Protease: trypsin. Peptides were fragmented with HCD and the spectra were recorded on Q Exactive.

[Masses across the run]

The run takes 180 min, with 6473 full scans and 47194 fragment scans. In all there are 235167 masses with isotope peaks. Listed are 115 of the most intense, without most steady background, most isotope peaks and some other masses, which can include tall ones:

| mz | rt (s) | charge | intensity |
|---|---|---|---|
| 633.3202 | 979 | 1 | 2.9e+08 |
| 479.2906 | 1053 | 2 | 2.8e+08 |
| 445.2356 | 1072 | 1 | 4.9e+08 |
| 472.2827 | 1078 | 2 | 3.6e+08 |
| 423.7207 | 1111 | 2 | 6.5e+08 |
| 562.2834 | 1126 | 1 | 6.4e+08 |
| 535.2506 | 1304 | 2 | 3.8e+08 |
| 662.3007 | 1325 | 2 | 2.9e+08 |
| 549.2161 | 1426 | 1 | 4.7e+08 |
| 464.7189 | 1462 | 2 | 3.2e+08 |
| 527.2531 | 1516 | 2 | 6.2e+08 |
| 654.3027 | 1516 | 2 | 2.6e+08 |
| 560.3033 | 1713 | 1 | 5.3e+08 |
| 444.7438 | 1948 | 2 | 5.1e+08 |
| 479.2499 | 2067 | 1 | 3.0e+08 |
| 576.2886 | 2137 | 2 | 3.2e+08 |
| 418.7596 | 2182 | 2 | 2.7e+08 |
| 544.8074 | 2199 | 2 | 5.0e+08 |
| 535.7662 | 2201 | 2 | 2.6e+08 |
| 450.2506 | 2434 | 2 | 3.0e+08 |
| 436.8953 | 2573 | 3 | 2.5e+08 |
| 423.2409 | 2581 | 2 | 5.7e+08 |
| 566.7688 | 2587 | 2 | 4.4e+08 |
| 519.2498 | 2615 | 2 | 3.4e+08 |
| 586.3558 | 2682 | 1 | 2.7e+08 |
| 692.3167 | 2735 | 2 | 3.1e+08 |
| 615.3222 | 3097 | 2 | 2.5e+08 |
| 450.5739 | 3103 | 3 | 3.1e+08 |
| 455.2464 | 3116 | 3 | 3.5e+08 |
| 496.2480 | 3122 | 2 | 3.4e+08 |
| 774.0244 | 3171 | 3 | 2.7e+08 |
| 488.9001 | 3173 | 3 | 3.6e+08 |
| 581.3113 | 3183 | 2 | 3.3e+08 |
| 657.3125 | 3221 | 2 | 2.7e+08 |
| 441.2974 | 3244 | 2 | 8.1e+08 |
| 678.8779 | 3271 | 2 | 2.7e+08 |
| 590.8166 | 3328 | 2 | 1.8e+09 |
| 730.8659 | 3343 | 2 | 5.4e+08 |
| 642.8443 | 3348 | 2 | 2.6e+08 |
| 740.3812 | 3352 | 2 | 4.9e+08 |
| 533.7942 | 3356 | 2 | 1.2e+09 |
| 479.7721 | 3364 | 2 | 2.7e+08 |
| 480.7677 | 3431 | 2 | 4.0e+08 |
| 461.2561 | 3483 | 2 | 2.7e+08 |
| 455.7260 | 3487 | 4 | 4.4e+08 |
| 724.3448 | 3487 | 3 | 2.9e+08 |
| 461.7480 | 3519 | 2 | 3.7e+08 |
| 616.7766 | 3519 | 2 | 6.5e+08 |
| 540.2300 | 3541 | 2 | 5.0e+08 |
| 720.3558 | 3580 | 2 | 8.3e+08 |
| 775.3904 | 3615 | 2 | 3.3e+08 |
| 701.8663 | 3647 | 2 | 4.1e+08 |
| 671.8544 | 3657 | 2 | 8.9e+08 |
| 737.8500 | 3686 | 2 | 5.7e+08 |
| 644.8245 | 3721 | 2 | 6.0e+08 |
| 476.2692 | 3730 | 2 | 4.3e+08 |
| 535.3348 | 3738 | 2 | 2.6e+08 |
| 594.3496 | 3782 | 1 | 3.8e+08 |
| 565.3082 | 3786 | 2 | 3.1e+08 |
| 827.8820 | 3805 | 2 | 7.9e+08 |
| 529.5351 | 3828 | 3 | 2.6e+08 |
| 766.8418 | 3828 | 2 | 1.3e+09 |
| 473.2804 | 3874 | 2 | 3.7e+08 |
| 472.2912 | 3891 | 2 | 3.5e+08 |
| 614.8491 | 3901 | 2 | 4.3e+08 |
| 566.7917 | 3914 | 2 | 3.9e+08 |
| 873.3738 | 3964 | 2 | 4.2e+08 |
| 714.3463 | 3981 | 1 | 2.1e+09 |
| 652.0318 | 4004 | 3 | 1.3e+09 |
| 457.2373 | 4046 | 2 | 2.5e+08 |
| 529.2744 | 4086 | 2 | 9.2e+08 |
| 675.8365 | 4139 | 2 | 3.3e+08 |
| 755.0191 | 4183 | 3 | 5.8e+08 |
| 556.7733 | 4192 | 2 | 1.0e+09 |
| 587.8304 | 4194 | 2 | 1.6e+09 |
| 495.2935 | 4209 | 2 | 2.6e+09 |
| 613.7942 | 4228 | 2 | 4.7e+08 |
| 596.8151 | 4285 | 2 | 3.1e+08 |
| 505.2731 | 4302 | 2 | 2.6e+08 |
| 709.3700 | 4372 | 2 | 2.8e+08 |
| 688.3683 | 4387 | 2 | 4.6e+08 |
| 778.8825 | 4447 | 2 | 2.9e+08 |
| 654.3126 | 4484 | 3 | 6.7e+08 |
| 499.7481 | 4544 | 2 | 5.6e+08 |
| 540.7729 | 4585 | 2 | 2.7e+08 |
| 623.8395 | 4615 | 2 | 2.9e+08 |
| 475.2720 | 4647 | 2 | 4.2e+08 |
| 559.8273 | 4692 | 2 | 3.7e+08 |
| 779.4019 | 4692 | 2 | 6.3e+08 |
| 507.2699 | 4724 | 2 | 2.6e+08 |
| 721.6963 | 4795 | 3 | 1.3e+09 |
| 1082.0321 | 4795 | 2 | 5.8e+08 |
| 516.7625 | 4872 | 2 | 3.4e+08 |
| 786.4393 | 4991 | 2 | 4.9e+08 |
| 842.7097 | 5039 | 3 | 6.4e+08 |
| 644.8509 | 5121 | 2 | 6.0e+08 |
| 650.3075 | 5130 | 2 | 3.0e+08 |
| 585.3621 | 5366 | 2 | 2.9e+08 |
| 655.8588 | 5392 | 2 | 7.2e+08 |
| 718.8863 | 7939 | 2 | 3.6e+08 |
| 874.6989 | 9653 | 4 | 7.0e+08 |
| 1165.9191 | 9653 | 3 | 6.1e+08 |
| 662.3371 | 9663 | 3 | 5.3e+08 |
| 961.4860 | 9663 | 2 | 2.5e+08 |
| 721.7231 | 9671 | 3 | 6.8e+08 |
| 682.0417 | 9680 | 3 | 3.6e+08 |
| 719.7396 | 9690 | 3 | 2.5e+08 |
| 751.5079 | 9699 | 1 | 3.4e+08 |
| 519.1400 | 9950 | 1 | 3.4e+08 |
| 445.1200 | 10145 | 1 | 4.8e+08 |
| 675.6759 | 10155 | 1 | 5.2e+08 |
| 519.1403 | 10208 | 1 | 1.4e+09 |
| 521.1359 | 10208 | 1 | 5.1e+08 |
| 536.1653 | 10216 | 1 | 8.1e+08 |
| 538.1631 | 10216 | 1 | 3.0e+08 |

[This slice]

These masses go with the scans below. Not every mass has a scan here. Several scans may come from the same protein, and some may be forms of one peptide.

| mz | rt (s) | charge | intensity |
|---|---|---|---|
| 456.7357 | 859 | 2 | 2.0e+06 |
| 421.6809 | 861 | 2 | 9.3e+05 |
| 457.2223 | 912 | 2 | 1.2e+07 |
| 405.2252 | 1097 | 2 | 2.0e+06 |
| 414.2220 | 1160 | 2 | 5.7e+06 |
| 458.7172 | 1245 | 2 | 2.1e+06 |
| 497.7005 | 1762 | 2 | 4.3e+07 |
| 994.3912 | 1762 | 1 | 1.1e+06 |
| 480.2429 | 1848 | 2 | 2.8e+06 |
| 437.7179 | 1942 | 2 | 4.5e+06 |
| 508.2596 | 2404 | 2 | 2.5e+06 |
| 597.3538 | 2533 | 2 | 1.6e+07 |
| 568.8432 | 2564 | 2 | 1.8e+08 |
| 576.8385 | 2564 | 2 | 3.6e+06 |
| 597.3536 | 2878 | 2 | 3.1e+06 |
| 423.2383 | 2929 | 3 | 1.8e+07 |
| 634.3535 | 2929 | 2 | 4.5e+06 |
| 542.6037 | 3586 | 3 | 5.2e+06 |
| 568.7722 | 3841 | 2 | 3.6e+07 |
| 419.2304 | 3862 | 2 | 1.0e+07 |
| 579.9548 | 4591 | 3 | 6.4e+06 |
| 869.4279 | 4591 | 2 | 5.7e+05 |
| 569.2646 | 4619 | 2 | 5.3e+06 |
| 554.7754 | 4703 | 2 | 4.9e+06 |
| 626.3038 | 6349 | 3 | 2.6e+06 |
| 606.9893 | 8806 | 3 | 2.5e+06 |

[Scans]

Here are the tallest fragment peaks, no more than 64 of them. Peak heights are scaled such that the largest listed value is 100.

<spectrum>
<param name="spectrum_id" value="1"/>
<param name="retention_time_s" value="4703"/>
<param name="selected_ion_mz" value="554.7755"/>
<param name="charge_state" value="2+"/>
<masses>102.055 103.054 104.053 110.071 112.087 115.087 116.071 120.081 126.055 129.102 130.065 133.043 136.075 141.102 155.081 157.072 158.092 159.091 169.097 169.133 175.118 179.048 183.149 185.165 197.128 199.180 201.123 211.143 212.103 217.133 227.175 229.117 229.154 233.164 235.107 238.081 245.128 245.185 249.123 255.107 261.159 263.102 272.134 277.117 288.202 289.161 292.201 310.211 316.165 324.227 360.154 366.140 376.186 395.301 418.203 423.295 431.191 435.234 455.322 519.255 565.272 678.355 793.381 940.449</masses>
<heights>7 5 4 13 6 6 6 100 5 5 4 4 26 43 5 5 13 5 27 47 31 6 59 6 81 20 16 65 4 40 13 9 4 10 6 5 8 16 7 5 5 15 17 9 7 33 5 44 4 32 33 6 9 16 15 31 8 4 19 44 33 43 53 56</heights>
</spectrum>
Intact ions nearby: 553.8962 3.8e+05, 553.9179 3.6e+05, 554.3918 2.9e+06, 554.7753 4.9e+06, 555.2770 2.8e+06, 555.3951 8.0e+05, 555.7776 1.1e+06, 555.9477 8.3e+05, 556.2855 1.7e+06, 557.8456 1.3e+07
Likeliest peptide: APFDLFENR
Posterior probability: 0.99
Ion assignments: 102.055 E immonium, 112.087 R-NH3 immonium, 120.081 F immonium, 141.102 a(2), 158.092 y(1)-NH3, 169.097 b(2), 175.118 y(1), 201.123 internal DL-CO, 217.133 internal PF-CO, 229.117 internal DL, 233.164 internal LF-CO, 235.107 internal FD-CO, 245.128 internal PF, 249.123 internal FE-CO, 261.159 internal LF, 263.102 internal FD, 272.134 y(2)-NH3, 277.117 internal FE, 289.161 y(2), 316.165 b(3), 360.154 internal PFD, 376.186 internal FDL, 418.203 y(3), 431.191 b(4), 519.255 y(8)++, 565.272 y(4), 678.355 y(5), 793.381 y(6), 940.449 y(7)

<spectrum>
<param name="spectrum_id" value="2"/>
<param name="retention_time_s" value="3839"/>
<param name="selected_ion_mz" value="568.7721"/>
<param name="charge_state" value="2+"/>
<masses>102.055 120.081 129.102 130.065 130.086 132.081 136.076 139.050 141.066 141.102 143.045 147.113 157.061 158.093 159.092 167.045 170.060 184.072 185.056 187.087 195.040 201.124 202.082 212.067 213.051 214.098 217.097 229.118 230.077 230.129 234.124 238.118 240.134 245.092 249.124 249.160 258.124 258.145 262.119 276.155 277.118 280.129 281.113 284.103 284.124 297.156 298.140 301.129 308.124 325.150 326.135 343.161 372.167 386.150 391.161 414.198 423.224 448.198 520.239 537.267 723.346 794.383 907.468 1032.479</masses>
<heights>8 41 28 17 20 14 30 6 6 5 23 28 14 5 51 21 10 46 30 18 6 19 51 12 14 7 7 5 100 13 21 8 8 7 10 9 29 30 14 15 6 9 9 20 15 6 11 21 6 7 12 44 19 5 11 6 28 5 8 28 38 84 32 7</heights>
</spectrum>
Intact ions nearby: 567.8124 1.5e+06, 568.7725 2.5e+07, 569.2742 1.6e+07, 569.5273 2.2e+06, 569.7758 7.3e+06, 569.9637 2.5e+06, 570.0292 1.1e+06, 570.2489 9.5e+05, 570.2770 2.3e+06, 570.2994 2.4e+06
Likeliest peptide: NDIAWNFEK
Posterior probability: 0.99
Ion assignments: 102.055 E immonium, 120.081 F immonium, 129.102 y(1)-H2O, 130.086 y(1)-NH3, 147.113 y(1), 159.092 W immonium, 201.124 internal DI-CO, 202.082 a(2), 212.067 b(2)-H2O, 213.051 b(2)-NH3, 229.118 internal DI, 230.077 b(2), 230.129 internal AW-CO, 234.124 internal NF-CO, 249.124 internal FE-CO, 258.124 internal AW, 258.145 y(2)-H2O, 262.119 internal NF, 276.155 y(2), 277.118 internal FE, 301.129 internal WN, 325.150 b(3)-H2O, 326.135 b(3)-NH3, 343.161 b(3), 372.167 internal AWN, 391.161 internal NFE, 414.198 b(4), 423.224 y(3), 448.198 internal WNF, 520.239 y(4)-NH3, 537.267 y(4), 723.346 y(5), 794.383 y(6), 907.468 y(7)

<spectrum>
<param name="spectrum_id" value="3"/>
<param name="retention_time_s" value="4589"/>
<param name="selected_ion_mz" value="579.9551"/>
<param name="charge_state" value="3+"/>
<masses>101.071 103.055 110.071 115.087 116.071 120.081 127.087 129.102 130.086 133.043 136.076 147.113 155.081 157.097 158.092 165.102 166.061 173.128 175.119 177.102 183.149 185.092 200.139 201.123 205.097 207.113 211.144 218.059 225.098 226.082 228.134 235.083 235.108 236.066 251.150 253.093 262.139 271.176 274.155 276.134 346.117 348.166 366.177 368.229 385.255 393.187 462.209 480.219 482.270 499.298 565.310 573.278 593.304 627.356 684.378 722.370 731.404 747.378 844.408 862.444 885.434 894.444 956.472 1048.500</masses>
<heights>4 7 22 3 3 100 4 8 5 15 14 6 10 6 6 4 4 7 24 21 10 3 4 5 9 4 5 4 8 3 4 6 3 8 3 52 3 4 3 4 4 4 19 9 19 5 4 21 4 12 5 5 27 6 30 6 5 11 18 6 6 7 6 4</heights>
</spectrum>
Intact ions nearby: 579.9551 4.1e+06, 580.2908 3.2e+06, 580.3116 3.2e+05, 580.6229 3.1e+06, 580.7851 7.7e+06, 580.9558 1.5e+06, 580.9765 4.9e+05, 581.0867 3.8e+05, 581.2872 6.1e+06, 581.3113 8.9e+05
Likeliest peptide: DHINLPGFC[Carbamidomethyl]GQNPLR
Posterior probability: 0.99
Ion assignments: 101.071 Q immonium, 110.071 H immonium, 120.081 F immonium, 127.087 internal PG-CO, 133.043 C(cam) immonium, 155.081 internal PG, 158.092 y(1)-NH3, 175.119 y(1), 183.149 internal LP-CO, 200.139 internal IN-CO, 211.144 internal LP, 218.059 internal C[Carbamidomethyl]G, 225.098 a(2), 228.134 internal IN, 235.083 b(2)-H2O, 251.150 internal HI, 253.093 b(2), 271.176 y(2)-NH3, 346.117 internal C[Carbamidomethyl]GQ, 348.166 b(3)-H2O, 366.177 b(3), 368.229 y(3)-NH3, 385.255 y(3), 462.209 b(4)-H2O, 480.219 b(4), 482.270 y(4)-NH3, 499.298 y(4), 565.310 a(5), 573.278 y(10)++, 593.304 b(5), 627.356 y(5), 684.378 y(6), 747.378 b(7), 844.408 y(7), 894.444 b(8), 1048.500 y(9)
Apparently also in the isolation window: GFAYIEFADK [z=2] - 147.113 y(1), 205.097 b(2), 262.139 y(2), 276.134 b(3), 722.370 y(6), 885.434 y(7), 956.472 y(8)

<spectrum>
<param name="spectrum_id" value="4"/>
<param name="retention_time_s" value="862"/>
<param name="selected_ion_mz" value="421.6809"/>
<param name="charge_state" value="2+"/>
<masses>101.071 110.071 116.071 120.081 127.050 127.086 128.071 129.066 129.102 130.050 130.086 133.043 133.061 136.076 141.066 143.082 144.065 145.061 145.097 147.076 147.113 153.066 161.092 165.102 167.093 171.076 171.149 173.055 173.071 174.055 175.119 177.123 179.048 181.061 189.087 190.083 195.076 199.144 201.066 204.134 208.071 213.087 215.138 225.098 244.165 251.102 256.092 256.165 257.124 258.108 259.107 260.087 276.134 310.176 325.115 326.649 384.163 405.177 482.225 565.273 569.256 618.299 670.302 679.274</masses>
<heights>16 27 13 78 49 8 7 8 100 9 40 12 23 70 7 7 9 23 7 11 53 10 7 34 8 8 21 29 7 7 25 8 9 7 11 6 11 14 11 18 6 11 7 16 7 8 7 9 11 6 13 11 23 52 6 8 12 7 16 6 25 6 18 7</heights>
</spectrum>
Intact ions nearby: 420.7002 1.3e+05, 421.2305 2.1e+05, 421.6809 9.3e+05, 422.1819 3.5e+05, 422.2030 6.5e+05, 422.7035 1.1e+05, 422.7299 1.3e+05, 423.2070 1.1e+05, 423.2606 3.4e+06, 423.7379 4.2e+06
Likeliest peptide: GDTSGDYK
Posterior probability: 0.90
Ion assignments: 129.102 y(1)-H2O, 130.086 y(1)-NH3, 136.076 Y immonium, 145.061 a(2), 147.113 y(1), 173.055 b(2), 256.092 b(3)-H2O, 260.087 internal SGD, 310.176 y(2), 326.649 y(6)-H2O++, 384.163 y(7)-H2O++, 482.225 y(4), 569.256 y(5), 670.302 y(6)

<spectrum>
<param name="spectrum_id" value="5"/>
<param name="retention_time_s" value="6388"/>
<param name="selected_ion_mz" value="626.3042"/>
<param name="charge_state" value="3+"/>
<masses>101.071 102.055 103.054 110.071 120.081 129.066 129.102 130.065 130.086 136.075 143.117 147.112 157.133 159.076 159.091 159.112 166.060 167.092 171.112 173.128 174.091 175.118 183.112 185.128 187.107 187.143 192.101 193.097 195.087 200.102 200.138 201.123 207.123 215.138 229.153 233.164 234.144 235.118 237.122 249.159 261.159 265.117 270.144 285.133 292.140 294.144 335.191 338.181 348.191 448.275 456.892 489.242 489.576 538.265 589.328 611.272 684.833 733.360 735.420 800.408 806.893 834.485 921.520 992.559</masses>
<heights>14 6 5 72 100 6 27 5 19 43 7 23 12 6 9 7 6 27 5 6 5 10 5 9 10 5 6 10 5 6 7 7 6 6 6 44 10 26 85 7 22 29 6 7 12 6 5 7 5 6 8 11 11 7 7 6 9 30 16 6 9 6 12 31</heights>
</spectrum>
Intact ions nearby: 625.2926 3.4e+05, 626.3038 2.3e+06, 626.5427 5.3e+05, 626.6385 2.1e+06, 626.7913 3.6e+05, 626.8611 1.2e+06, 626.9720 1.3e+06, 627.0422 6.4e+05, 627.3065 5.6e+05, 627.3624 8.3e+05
Likeliest peptide: TYFPHFDVSHGSAQVKG
Posterior probability: 0.90
Ion assignments: 101.071 Q immonium, 110.071 H immonium, 120.081 F immonium, 136.075 Y immonium, 159.076 internal SA, 167.092 internal HG-CO, 187.107 y(2)-NH3, 195.087 internal HG, 200.102 internal AQ, 207.123 internal PH-CO, 235.118 internal PH, 237.122 a(2), 265.117 b(2), 285.133 internal HF, 489.242 y(14)+++, 489.576 y(14)+++ isotope, 538.265 y(15)+++, 589.328 y(6), 684.833 y(13)++, 733.360 y(14)++, 806.893 y(15)++
Apparently also in the isolation window: FLASVSTVLTSK [z=2] - 147.112 y(1), 234.144 y(2), 261.159 b(2), 335.191 y(3), 448.275 y(4), 735.420 y(7), 834.485 y(8), 921.520 y(9), 992.559 y(10)

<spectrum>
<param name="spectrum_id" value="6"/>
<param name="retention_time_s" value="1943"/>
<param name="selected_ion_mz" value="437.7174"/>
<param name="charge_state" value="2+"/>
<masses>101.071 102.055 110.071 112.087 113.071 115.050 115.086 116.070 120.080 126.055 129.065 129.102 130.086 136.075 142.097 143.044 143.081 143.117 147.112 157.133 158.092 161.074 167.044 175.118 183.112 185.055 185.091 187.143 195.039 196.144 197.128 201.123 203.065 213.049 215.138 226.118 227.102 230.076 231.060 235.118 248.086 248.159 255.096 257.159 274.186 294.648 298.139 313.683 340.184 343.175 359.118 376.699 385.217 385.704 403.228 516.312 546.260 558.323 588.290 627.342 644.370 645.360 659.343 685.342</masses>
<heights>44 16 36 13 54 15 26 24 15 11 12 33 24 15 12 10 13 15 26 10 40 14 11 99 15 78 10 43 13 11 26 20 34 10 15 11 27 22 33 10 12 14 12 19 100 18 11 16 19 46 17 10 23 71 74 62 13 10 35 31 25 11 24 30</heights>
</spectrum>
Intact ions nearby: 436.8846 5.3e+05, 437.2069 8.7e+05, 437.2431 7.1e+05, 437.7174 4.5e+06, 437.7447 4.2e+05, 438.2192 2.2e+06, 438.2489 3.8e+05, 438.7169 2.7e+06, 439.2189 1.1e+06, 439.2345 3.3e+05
Likeliest peptide: DDQIEVR
Posterior probability: 0.85
Ion assignments: 101.071 Q immonium, 102.055 E immonium, 112.087 R-NH3 immonium, 158.092 y(1)-NH3, 175.118 y(1), 203.065 a(2), 213.049 b(2)-H2O, 231.060 b(2), 257.159 y(2)-NH3, 274.186 y(2), 313.683 y(5)-H2O++, 359.118 b(3), 385.217 y(3)-H2O, 403.228 y(3), 516.312 y(4), 627.342 y(5)-NH3, 644.370 y(5)

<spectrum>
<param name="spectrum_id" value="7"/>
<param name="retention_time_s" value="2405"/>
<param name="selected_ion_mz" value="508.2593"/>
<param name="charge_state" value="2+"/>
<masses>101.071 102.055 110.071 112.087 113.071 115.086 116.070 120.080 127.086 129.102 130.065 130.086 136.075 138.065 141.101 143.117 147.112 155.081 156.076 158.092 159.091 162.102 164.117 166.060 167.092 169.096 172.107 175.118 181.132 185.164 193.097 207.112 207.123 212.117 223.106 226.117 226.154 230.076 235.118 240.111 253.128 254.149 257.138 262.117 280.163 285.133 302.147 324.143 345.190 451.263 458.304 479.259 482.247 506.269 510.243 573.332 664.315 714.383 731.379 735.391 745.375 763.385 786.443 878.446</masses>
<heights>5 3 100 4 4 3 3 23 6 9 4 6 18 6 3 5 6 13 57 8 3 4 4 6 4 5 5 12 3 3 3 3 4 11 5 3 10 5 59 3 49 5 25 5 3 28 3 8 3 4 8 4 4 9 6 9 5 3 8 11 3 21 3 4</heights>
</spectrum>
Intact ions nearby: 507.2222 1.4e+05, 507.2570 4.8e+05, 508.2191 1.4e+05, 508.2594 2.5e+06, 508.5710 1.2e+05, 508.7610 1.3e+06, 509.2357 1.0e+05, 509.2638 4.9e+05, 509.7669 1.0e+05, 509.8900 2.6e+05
Likeliest peptide: no peptide assigned

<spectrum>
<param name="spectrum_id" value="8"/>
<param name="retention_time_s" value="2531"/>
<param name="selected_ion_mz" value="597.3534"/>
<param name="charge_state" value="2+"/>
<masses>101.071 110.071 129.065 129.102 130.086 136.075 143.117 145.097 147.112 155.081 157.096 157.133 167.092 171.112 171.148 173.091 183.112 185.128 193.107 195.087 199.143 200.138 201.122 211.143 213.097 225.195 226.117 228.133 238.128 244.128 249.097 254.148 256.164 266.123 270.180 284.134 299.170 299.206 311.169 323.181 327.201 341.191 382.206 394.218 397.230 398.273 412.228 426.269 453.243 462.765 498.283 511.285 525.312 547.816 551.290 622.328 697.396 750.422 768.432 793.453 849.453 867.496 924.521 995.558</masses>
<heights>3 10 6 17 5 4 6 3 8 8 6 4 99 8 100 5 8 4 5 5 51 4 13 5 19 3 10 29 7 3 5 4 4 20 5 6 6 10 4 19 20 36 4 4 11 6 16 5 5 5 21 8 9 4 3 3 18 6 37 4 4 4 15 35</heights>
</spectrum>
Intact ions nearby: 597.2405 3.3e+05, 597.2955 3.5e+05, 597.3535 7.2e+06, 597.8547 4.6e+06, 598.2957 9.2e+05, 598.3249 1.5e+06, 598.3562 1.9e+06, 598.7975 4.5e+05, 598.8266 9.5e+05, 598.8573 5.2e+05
Likeliest peptide: VVAGVATALAH[Carbamidomethyl]K
Posterior probability: 0.90
Ion assignments: 101.071 internal AG-CO, 110.071 H immonium, 129.065 internal AG, 129.102 y(1)-H2O, 130.086 y(1)-NH3, 143.117 internal VA-CO, 145.097 internal AT-CO, 147.112 y(1), 155.081 internal AT-H2O, 157.096 internal GV, 157.133 internal AL-CO, 171.112 internal VA, 171.148 a(2), 173.091 internal AT, 185.128 internal AL, 199.143 b(2), 226.117 internal ATA-H2O, 228.133 internal VAG, 238.128 internal AH[Carbamidomethyl]-CO, 244.128 internal ATA, 256.164 internal ALA, 266.123 internal AH[Carbamidomethyl], 270.180 b(3), 299.170 internal AGVA, 299.206 a(4), 323.181 y(2)-H2O, 327.201 b(4), 341.191 y(2), 394.218 y(3)-H2O, 398.273 a(5), 412.228 y(3), 426.269 b(5), 462.765 y(9)++, 498.283 y(10)++, 525.312 y(4), 547.816 y(11)++, 697.396 y(6), 750.422 y(7)-H2O, 768.432 y(7), 867.496 y(8), 924.521 y(9), 995.558 y(10)

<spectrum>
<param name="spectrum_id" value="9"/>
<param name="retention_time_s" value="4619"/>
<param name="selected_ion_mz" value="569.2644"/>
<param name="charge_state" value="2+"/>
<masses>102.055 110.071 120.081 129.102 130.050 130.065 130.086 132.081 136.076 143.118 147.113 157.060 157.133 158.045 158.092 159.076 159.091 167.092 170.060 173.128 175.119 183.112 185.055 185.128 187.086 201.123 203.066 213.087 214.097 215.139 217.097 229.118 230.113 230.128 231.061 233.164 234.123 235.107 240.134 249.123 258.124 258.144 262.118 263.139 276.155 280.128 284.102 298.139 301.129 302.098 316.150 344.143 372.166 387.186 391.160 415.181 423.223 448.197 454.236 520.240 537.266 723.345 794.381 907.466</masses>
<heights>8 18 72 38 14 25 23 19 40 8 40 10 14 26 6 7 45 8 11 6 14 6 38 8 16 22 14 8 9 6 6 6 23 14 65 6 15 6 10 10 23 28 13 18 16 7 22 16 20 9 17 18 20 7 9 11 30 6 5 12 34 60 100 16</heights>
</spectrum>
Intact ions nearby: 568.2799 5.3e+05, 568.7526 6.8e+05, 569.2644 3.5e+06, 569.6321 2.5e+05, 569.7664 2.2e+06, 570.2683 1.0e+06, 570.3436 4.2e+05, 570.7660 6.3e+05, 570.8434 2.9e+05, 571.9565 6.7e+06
Against scan 2, the neutral mass is about 0.98 Da heavier. Recurring here: that scan's y(1), y(2), y(3), y(4), y(5), y(6) and y(7). Moved by the same mass: scan 2's b(2) to 231.061, b(3) to 344.143, b(4) to 415.181.
Likeliest peptide: N[Deamidated]DIAWNFEK
Posterior probability: 0.98
Ion assignments: 102.055 E immonium, 120.081 F immonium, 129.102 y(1)-H2O, 130.086 y(1)-NH3, 147.113 y(1), 157.133 internal IA-CO, 159.091 W immonium, 185.128 internal IA, 201.123 internal DI-CO, 203.066 a(2), 229.118 internal DI, 230.128 internal AW-CO, 231.061 b(2), 234.123 internal NF-CO, 258.124 internal AW, 258.144 y(2)-H2O, 262.118 internal NF, 276.155 y(2), 301.129 internal WN, 316.150 a(3), 344.143 b(3), 372.166 internal AWN, 387.186 a(4), 391.160 internal NFE, 415.181 b(4), 423.223 y(3), 448.197 internal WNF, 454.236 y(7)++, 520.240 y(4)-NH3, 537.266 y(4), 723.345 y(5), 794.381 y(6), 907.466 y(7)

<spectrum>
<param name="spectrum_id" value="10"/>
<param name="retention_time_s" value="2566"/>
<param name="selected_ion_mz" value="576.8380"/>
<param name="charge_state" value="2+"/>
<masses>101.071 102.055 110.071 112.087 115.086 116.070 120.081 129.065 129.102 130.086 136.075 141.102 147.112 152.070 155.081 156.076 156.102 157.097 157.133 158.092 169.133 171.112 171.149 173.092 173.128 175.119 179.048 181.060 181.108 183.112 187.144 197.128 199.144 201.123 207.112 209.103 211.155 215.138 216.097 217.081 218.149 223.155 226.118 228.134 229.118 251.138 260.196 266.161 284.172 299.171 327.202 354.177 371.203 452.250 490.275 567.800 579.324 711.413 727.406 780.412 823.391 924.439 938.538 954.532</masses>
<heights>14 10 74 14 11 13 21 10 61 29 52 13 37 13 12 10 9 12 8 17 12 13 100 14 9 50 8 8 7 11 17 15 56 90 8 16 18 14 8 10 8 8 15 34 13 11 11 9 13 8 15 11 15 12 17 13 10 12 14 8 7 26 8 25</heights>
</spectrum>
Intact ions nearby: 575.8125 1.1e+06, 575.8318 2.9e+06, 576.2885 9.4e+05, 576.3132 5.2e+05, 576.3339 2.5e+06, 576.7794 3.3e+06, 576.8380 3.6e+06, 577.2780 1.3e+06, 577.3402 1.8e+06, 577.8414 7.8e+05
Likeliest peptide: unassigned

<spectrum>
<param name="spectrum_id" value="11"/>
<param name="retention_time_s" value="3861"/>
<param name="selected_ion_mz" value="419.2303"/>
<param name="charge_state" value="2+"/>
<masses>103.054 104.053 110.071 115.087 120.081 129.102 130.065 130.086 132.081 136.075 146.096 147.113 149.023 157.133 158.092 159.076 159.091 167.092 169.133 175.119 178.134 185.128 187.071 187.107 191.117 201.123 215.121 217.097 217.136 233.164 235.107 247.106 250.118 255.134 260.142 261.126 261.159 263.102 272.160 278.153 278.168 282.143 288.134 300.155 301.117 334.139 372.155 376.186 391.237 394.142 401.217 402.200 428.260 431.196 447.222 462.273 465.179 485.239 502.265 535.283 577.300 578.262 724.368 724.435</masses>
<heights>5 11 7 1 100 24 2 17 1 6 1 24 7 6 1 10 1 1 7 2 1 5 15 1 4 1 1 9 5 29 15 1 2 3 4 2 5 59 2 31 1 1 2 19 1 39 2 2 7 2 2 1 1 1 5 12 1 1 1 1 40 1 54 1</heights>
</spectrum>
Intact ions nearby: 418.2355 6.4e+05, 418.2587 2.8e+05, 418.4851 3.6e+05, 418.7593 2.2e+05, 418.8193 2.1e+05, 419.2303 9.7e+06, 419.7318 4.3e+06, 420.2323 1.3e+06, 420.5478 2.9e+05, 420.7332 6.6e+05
Likeliest peptide: FIDAMLK
Posterior probability: 0.95
Ion assignments: 104.053 M immonium, 120.081 F immonium, 129.102 y(1)-H2O, 130.086 y(1)-NH3, 147.113 y(1), 159.076 internal DA-CO, 187.071 internal DA, 233.164 a(2), 261.159 b(2), 300.155 internal IDA, 376.186 b(3), 391.237 y(3), 431.196 internal IDAM, 447.222 b(4), 462.273 y(4), 577.300 y(5), 578.262 b(5)

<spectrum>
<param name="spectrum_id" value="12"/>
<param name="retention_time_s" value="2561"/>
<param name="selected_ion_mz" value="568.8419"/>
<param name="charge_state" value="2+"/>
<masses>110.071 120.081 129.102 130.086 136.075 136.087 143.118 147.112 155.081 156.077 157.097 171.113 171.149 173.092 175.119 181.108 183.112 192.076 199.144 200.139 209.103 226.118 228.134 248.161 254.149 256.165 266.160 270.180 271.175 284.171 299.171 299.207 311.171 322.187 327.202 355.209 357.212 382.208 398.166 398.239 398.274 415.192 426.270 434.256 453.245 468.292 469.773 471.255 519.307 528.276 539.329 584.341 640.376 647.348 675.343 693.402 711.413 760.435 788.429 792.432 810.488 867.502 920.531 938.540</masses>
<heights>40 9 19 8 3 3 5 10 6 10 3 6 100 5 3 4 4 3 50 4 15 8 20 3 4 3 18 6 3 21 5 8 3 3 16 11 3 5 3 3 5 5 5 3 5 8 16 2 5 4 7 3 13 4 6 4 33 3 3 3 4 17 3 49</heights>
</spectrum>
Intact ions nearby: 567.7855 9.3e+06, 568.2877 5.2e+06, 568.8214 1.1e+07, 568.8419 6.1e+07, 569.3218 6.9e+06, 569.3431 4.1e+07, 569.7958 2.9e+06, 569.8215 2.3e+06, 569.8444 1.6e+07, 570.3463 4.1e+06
Compared with scan 8, the neutral mass is about 57.02 Da lighter. Recurring here: that scan's b(2), b(3), b(4), b(5) and y(1). Moved by the same mass: scan 8's y(2) to 284.171, y(3) to 355.209, y(4) to 468.292, y(6) to 640.376, y(7) to 711.413.
Likeliest peptide: VVAGVATALAHK
Posterior probability: 0.99
Ion assignments: 110.071 H immonium, 129.102 y(1)-H2O, 130.086 y(1)-NH3, 143.118 internal VA-CO, 147.112 y(1), 155.081 internal AT-H2O, 157.097 internal GV, 171.113 internal VA, 171.149 a(2), 173.092 internal AT, 181.108 internal AH-CO, 199.144 b(2), 209.103 internal AH, 228.134 internal VAG, 256.165 internal ALA, 266.160 y(2)-H2O, 270.180 b(3), 284.171 y(2), 299.171 internal AGVA, 299.207 a(4), 322.187 internal LAH, 327.202 b(4), 355.209 y(3), 357.212 internal ATAL, 398.274 a(5), 426.270 b(5), 434.256 y(9)++, 468.292 y(4), 469.773 y(10)++, 519.307 y(11)++, 539.329 y(5), 640.376 y(6), 693.402 y(7)-H2O, 711.413 y(7), 810.488 y(8), 867.502 y(9), 920.531 y(10)-H2O, 938.540 y(10)

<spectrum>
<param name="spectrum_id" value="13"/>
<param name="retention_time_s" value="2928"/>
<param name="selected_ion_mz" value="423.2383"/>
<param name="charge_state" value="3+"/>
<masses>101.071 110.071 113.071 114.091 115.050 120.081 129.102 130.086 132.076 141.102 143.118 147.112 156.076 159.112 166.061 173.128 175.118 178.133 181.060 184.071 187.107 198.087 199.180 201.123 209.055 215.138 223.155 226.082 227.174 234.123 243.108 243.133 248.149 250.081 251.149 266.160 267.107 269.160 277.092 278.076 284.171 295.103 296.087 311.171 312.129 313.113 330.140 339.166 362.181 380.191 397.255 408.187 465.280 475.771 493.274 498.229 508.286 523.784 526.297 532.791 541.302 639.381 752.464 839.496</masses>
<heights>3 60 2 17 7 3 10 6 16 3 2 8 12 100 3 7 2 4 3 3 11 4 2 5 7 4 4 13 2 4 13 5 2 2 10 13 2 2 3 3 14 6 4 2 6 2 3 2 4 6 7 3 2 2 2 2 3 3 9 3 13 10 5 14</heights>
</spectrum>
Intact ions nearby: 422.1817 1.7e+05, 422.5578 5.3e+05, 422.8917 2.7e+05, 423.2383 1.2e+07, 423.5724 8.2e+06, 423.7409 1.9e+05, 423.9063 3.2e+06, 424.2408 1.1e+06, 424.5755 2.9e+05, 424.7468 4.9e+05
Likeliest peptide: SVNQSLLELHK
Posterior probability: 0.99
Ion assignments: 101.071 Q immonium, 110.071 H immonium, 129.102 y(1)-H2O, 130.086 y(1)-NH3, 147.112 y(1), 159.112 a(2), 173.128 internal SL-CO, 187.107 b(2), 199.180 internal LL-CO, 201.123 internal SL, 215.138 internal LE-CO, 223.155 internal LH-CO, 227.174 internal LL, 243.108 internal NQ, 243.133 internal LE, 251.149 internal LH, 266.160 y(2)-H2O, 284.171 y(2), 312.129 internal NQS-H2O, 330.140 internal NQS, 362.181 internal ELH-H2O, 380.191 internal ELH, 397.255 y(3), 475.771 y(8)-NH3++, 493.274 internal LELH, 498.229 b(5)-H2O, 508.286 y(4)-H2O, 526.297 y(4), 532.791 y(9)-NH3++, 541.302 y(9)++, 639.381 y(5), 752.464 y(6), 839.496 y(7)

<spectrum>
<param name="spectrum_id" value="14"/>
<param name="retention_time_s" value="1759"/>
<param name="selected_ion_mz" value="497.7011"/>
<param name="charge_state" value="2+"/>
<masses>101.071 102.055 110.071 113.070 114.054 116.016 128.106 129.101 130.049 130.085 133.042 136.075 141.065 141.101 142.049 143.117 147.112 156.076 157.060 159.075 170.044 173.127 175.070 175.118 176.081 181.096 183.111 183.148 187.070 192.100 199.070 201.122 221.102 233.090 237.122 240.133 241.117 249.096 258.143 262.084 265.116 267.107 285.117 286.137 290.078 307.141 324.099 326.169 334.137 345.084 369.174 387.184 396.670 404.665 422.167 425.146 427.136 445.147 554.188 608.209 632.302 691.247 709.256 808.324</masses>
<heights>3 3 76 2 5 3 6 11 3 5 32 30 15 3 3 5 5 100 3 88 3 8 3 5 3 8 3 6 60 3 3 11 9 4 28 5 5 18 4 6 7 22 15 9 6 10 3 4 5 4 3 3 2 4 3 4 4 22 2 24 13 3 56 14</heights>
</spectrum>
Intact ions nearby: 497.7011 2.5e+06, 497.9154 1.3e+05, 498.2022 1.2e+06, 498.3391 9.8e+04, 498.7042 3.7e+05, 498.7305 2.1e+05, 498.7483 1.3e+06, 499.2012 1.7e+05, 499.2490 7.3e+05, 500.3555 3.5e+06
Likeliest peptide: DSC[Carbamidomethyl]PLDC[Carbamidomethyl]K
Posterior probability: 0.85
Ion assignments: 129.101 y(1)-H2O, 130.085 y(1)-NH3, 133.042 C(cam) immonium, 147.112 y(1), 175.070 a(2), 307.141 y(2), 345.084 b(3)-H2O, 396.670 y(6)++, 422.167 y(3), 632.302 y(5)

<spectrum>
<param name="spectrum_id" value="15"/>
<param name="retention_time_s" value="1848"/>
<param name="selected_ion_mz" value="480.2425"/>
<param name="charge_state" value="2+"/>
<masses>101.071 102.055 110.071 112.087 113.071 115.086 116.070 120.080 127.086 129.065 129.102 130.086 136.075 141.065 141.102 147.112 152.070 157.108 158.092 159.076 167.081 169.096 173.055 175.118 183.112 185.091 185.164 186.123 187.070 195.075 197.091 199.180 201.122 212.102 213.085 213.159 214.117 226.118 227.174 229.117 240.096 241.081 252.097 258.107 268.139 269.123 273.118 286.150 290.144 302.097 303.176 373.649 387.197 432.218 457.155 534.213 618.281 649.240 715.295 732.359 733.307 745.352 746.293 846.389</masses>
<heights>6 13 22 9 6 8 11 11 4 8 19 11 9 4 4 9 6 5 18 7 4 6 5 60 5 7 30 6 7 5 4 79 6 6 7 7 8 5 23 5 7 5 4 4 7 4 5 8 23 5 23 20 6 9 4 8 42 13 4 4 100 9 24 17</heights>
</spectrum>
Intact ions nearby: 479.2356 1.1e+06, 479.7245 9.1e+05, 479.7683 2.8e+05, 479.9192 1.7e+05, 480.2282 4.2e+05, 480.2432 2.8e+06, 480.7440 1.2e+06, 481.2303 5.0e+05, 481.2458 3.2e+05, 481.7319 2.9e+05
Likeliest peptide: LLDADGEAR
Posterior probability: 0.90
Ion assignments: 102.055 E immonium, 112.087 R-NH3 immonium, 157.108 y(1)-H2O, 158.092 y(1)-NH3, 159.076 internal DA-CO, 173.055 internal DG, 175.118 y(1), 187.070 internal DA, 199.180 a(2), 201.122 internal LD-CO, 227.174 b(2), 229.117 internal LD, 240.096 internal GEA-H2O, 258.107 internal GEA, 302.097 internal DAD, 432.218 y(4), 618.281 y(6), 715.295 y(7)-H2O, 733.307 y(7), 846.389 y(8)

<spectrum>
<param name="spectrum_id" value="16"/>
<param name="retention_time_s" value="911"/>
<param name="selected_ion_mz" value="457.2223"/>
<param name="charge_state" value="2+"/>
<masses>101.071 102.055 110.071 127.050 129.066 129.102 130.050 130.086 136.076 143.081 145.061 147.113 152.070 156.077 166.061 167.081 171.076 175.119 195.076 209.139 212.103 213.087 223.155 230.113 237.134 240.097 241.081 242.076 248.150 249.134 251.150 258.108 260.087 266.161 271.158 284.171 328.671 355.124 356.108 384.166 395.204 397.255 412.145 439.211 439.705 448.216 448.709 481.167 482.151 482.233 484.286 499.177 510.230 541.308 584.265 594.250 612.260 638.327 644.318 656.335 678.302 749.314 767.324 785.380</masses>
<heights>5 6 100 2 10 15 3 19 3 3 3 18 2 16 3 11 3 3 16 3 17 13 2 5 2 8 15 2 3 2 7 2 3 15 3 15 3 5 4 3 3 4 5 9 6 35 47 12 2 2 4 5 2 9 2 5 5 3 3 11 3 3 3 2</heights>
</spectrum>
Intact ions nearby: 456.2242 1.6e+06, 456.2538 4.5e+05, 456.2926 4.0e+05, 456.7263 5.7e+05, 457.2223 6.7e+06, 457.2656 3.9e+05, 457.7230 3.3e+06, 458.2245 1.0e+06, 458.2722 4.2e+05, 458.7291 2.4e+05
Likeliest peptide: none found

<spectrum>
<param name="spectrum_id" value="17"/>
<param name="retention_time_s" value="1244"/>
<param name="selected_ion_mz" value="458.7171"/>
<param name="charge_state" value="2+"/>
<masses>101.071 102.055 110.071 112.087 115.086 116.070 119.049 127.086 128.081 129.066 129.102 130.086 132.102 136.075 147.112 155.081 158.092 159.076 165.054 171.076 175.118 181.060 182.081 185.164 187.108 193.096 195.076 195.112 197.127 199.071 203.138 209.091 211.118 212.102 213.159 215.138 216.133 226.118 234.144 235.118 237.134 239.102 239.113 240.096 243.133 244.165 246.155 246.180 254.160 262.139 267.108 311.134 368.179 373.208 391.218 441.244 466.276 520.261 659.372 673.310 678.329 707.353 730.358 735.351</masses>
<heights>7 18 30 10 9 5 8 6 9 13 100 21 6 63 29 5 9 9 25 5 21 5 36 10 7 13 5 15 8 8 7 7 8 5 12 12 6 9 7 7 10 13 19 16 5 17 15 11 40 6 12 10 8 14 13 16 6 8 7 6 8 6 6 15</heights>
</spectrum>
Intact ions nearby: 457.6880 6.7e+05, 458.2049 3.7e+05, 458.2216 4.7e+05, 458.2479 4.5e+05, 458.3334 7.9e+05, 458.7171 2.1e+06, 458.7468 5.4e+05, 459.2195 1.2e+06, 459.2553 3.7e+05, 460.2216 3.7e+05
Likeliest peptide: RPHETGGY
Posterior probability: 0.95
Ion assignments: 102.055 E immonium, 110.071 H immonium, 112.087 R-NH3 immonium, 136.075 Y immonium, 182.081 y(1), 237.134 b(2)-NH3, 239.102 y(2), 254.160 b(2), 368.179 b(7)++, 373.208 b(3)-H2O, 391.218 b(3), 520.261 b(4), 678.329 b(6), 707.353 a(7), 735.351 b(7)

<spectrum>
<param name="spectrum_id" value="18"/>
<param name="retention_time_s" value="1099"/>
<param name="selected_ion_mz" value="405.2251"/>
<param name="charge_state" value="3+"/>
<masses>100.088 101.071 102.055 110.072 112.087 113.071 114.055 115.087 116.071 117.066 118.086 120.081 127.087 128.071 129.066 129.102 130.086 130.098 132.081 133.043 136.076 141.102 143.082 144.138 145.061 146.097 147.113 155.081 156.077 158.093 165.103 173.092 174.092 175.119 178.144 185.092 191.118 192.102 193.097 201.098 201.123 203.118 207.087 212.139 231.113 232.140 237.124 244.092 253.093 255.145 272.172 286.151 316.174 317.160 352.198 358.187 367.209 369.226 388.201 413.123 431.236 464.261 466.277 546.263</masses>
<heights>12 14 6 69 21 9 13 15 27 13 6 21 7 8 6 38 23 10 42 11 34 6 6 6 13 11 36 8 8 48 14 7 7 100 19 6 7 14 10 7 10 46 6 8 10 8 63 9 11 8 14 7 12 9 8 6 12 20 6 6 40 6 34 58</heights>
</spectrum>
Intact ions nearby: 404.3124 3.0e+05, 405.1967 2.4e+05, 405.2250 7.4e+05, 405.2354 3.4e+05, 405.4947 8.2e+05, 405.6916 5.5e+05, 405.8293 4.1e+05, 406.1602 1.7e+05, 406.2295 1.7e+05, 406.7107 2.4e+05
Likeliest peptide: no confident match

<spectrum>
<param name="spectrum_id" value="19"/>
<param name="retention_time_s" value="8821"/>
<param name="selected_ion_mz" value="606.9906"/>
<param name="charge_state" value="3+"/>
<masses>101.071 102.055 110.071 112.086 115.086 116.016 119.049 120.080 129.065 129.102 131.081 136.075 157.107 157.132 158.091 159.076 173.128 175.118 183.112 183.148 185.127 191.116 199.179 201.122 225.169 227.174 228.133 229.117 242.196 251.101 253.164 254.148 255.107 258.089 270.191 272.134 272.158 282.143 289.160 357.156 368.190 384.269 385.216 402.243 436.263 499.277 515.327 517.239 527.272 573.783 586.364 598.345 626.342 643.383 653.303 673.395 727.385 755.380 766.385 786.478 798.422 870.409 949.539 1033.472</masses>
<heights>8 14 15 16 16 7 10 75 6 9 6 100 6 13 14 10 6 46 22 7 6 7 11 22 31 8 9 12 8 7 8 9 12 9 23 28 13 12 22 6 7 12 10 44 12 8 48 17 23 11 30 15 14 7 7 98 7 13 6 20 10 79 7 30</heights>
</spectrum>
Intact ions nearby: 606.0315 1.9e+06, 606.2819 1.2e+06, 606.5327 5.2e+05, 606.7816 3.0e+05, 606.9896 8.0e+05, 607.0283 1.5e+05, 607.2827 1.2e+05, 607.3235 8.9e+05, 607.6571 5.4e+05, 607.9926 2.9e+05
Likeliest peptide: RLPC[Carbamidomethyl]VEDYLSAILNR
Posterior probability: 0.99
Ion assignments: 102.055 E immonium, 112.086 R-NH3 immonium, 131.081 internal SA-CO, 136.075 Y immonium, 157.107 y(1)-H2O, 157.132 internal AI-CO, 158.091 y(1)-NH3, 159.076 internal SA, 173.128 internal LS-CO, 175.118 y(1), 183.112 internal LS-H2O, 185.127 internal AI, 199.179 internal IL-CO, 201.122 internal LS, 227.174 internal IL, 228.133 internal LN, 229.117 internal VE, 242.196 a(2), 253.164 b(2)-NH3, 254.148 internal LSA-H2O, 258.089 internal PC[Carbamidomethyl], 270.191 b(2), 272.134 y(2)-NH3, 272.158 internal LSA, 289.160 y(2), 357.156 internal PC[Carbamidomethyl]V, 385.216 y(3)-NH3, 402.243 y(3), 499.277 a(4), 515.327 y(4), 517.239 b(8)++, 527.272 b(4), 573.783 b(9)++, 586.364 y(5), 598.345 a(5), 626.342 b(5), 673.395 y(6), 727.385 a(6), 755.380 b(6), 786.478 y(7), 870.409 b(7), 949.539 y(8), 1033.472 b(8)

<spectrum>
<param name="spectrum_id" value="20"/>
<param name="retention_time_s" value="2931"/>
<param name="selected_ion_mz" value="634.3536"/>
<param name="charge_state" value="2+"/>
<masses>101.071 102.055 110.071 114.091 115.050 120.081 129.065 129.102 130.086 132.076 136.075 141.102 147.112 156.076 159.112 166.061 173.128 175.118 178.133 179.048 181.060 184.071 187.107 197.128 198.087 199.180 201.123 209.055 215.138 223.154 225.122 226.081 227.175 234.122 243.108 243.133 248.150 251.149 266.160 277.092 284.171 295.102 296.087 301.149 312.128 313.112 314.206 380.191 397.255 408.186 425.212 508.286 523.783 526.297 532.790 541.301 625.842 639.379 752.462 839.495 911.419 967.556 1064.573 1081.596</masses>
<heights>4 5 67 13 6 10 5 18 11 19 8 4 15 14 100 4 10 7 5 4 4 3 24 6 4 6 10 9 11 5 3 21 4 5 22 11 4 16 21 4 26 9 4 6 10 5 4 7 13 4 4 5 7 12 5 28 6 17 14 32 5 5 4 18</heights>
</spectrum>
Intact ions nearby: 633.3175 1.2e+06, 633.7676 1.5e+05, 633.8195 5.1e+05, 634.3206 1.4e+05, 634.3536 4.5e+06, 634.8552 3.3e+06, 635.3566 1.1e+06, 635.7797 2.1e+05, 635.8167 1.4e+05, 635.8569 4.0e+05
Same neutral mass as scan 13, in a different charge state and at about the same time. Recurring here: that scan's y(1), y(2), y(3), y(4), y(5), y(6), y(7) and y(9)++.
Likeliest peptide: SVNQSLLELHK
Posterior probability: 0.99
Ion assignments: 101.071 Q immonium, 102.055 E immonium, 110.071 H immonium, 129.102 y(1)-H2O, 130.086 y(1)-NH3, 147.112 y(1), 159.112 a(2), 173.128 internal SL-CO, 187.107 b(2), 199.180 internal LL-CO, 201.123 internal SL, 215.138 internal LE-CO, 223.154 internal LH-CO, 225.122 internal LE-H2O, 227.175 internal LL, 243.108 internal NQ, 243.133 internal LE, 251.149 internal LH, 266.160 y(2)-H2O, 284.171 y(2), 301.149 b(3), 314.206 internal SLL, 380.191 internal ELH, 397.255 y(3), 508.286 y(4)-H2O, 526.297 y(4), 532.790 y(9)-NH3++, 541.301 y(9)++, 625.842 p-NH3++, 639.379 y(5), 752.462 y(6), 839.495 y(7), 967.556 y(8), 1064.573 y(9)-NH3, 1081.596 y(9)

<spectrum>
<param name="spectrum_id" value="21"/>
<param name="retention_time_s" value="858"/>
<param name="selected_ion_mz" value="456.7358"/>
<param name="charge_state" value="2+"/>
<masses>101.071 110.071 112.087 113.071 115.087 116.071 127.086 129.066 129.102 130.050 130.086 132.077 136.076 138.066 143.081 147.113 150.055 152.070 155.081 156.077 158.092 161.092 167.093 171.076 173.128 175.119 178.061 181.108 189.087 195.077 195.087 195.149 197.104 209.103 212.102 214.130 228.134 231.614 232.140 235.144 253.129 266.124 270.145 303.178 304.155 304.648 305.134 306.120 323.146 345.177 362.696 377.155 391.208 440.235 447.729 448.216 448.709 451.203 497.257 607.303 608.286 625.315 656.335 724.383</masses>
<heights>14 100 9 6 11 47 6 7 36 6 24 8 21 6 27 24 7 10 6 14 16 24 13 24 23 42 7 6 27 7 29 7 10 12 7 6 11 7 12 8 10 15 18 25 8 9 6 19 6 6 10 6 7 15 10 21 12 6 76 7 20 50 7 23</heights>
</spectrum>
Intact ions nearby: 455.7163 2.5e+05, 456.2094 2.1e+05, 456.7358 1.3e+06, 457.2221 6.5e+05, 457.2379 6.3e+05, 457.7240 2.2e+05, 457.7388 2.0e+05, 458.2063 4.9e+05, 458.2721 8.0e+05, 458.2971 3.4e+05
Likeliest peptide: STVQGHAGR
Posterior probability: 0.99
Ion assignments: 101.071 Q immonium, 110.071 H immonium, 112.087 R-NH3 immonium, 129.066 internal AG, 158.092 y(1)-NH3, 161.092 a(2), 167.093 internal GH-CO, 171.076 b(2)-H2O, 175.119 y(1), 181.108 internal HA-CO, 189.087 b(2), 195.087 internal GH, 209.103 internal HA, 214.130 y(2)-H2O, 228.134 internal VQ, 232.140 y(2), 266.124 internal GHA, 270.145 b(3)-H2O, 303.178 y(3), 304.648 y(6)-NH3++, 323.146 internal QGH, 362.696 y(7)++, 440.235 y(4), 447.729 p-H2O++, 497.257 y(5), 608.286 y(6)-NH3, 625.315 y(6), 724.383 y(7)

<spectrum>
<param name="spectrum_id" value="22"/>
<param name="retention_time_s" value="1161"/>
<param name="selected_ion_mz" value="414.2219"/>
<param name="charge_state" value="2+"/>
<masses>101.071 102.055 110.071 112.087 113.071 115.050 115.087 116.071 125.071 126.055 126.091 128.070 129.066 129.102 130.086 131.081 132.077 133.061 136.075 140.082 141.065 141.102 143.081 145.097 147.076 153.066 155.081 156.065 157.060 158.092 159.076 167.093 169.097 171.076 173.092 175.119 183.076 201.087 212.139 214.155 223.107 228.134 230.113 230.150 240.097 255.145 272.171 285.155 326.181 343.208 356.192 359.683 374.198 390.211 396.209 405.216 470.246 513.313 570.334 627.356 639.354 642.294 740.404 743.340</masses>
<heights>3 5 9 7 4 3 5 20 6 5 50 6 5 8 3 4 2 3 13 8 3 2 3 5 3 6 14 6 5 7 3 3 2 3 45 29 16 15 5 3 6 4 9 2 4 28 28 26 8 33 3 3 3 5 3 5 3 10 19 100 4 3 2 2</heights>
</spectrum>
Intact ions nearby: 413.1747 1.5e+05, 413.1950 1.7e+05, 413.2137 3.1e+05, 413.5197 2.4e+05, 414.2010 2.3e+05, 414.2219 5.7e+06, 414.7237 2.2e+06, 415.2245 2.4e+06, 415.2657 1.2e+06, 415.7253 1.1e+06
Likeliest peptide: QGEGLAPR
Posterior probability: 0.75
Alternatives: QEGGLAPR - 0.20
Ion assignments under the best match: 101.071 a(1), 102.055 E immonium, 112.087 R-NH3 immonium, 158.092 a(2), 175.119 y(1), 255.145 y(2)-NH3, 272.171 y(2), 326.181 y(3)-NH3, 343.208 y(3), 405.216 p-H2O++, 513.313 y(5)

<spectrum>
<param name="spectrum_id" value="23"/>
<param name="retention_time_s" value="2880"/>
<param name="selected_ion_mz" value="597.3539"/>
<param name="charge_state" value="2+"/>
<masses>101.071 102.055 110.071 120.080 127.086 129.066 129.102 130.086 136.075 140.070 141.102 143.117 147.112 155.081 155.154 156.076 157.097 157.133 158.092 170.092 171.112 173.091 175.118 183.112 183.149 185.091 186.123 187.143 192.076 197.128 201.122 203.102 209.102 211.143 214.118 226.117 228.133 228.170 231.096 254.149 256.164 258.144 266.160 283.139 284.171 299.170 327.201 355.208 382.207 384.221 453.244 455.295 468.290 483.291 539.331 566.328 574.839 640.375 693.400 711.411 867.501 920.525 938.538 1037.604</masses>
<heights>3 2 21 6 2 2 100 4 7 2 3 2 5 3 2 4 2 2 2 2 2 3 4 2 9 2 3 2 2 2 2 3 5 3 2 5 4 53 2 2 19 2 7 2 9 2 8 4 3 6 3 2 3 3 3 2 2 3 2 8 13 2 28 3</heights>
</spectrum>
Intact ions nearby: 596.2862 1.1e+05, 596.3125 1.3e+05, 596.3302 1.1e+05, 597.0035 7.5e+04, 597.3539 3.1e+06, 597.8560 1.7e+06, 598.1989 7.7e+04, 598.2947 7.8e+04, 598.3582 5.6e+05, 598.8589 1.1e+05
Relative to scan 12, this peptide measures about 57.02 Da heavier. The peaks in common include scan 12's y(2), y(3), y(4), y(5), y(6), y(7), y(9) and y(10). Shifted by that mass: that scan's b(2) to 256.164, b(3) to 327.201, b(4) to 384.221, b(5) to 483.291.
Likeliest peptide: [Carbamidomethyl]-VVAGVATALAHK
Posterior probability: 0.90
Ion assignments: 101.071 internal AG-CO, 110.071 H immonium, 129.066 internal AG, 129.102 a(1), 130.086 y(1)-NH3, 143.117 internal VA-CO, 147.112 y(1), 155.081 internal AT-H2O, 157.097 b(1), 171.112 internal VA, 173.091 internal AT, 209.102 internal AH, 228.133 internal VAG, 228.170 a(2), 256.164 b(2), 266.160 y(2)-H2O, 284.171 y(2), 299.170 internal AGVA, 327.201 b(3), 355.208 y(3), 384.221 b(4), 455.295 a(5), 468.290 y(4), 483.291 b(5), 539.331 y(5), 640.375 y(6), 693.400 y(7)-H2O, 711.411 y(7), 867.501 y(9), 920.525 y(10)-H2O, 938.538 y(10), 1037.604 y(11)

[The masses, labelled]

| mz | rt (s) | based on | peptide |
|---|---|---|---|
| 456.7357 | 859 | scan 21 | STVQGHAGR |
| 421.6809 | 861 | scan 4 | GDTSGDYK |
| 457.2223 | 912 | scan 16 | unlabelled |
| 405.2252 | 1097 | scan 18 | unlabelled |
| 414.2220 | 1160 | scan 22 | QGEGLAPR (uncertain) |
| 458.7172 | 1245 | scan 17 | RPHETGGY |
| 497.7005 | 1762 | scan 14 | DSC[Carbamidomethyl]PLDC[Carbamidomethyl]K |
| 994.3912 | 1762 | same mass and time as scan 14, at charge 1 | DSC[Carbamidomethyl]PLDC[Carbamidomethyl]K |
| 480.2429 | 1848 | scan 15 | LLDADGEAR |
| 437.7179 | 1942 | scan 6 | DDQIEVR |
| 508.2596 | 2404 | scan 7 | unlabelled |
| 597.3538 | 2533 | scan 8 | VVAGVATALAH[Carbamidomethyl]K |
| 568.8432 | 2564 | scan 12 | VVAGVATALAHK |
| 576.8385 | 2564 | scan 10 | unlabelled |
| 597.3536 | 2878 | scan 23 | [Carbamidomethyl]-VVAGVATALAHK |
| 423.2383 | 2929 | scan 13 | SVNQSLLELHK |
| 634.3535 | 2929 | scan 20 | SVNQSLLELHK |
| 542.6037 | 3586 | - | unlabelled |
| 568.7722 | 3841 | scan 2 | NDIAWNFEK |
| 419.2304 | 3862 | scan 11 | FIDAMLK |
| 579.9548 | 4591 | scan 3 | DHINLPGFC[Carbamidomethyl]GQNPLR |
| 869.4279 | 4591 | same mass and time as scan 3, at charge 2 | DHINLPGFC[Carbamidomethyl]GQNPLR |
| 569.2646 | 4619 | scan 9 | N[Deamidated]DIAWNFEK |
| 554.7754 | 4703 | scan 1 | APFDLFENR |
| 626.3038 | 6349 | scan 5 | TYFPHFDVSHGSAQVKG |
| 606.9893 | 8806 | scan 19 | RLPC[Carbamidomethyl]VEDYLSAILNR |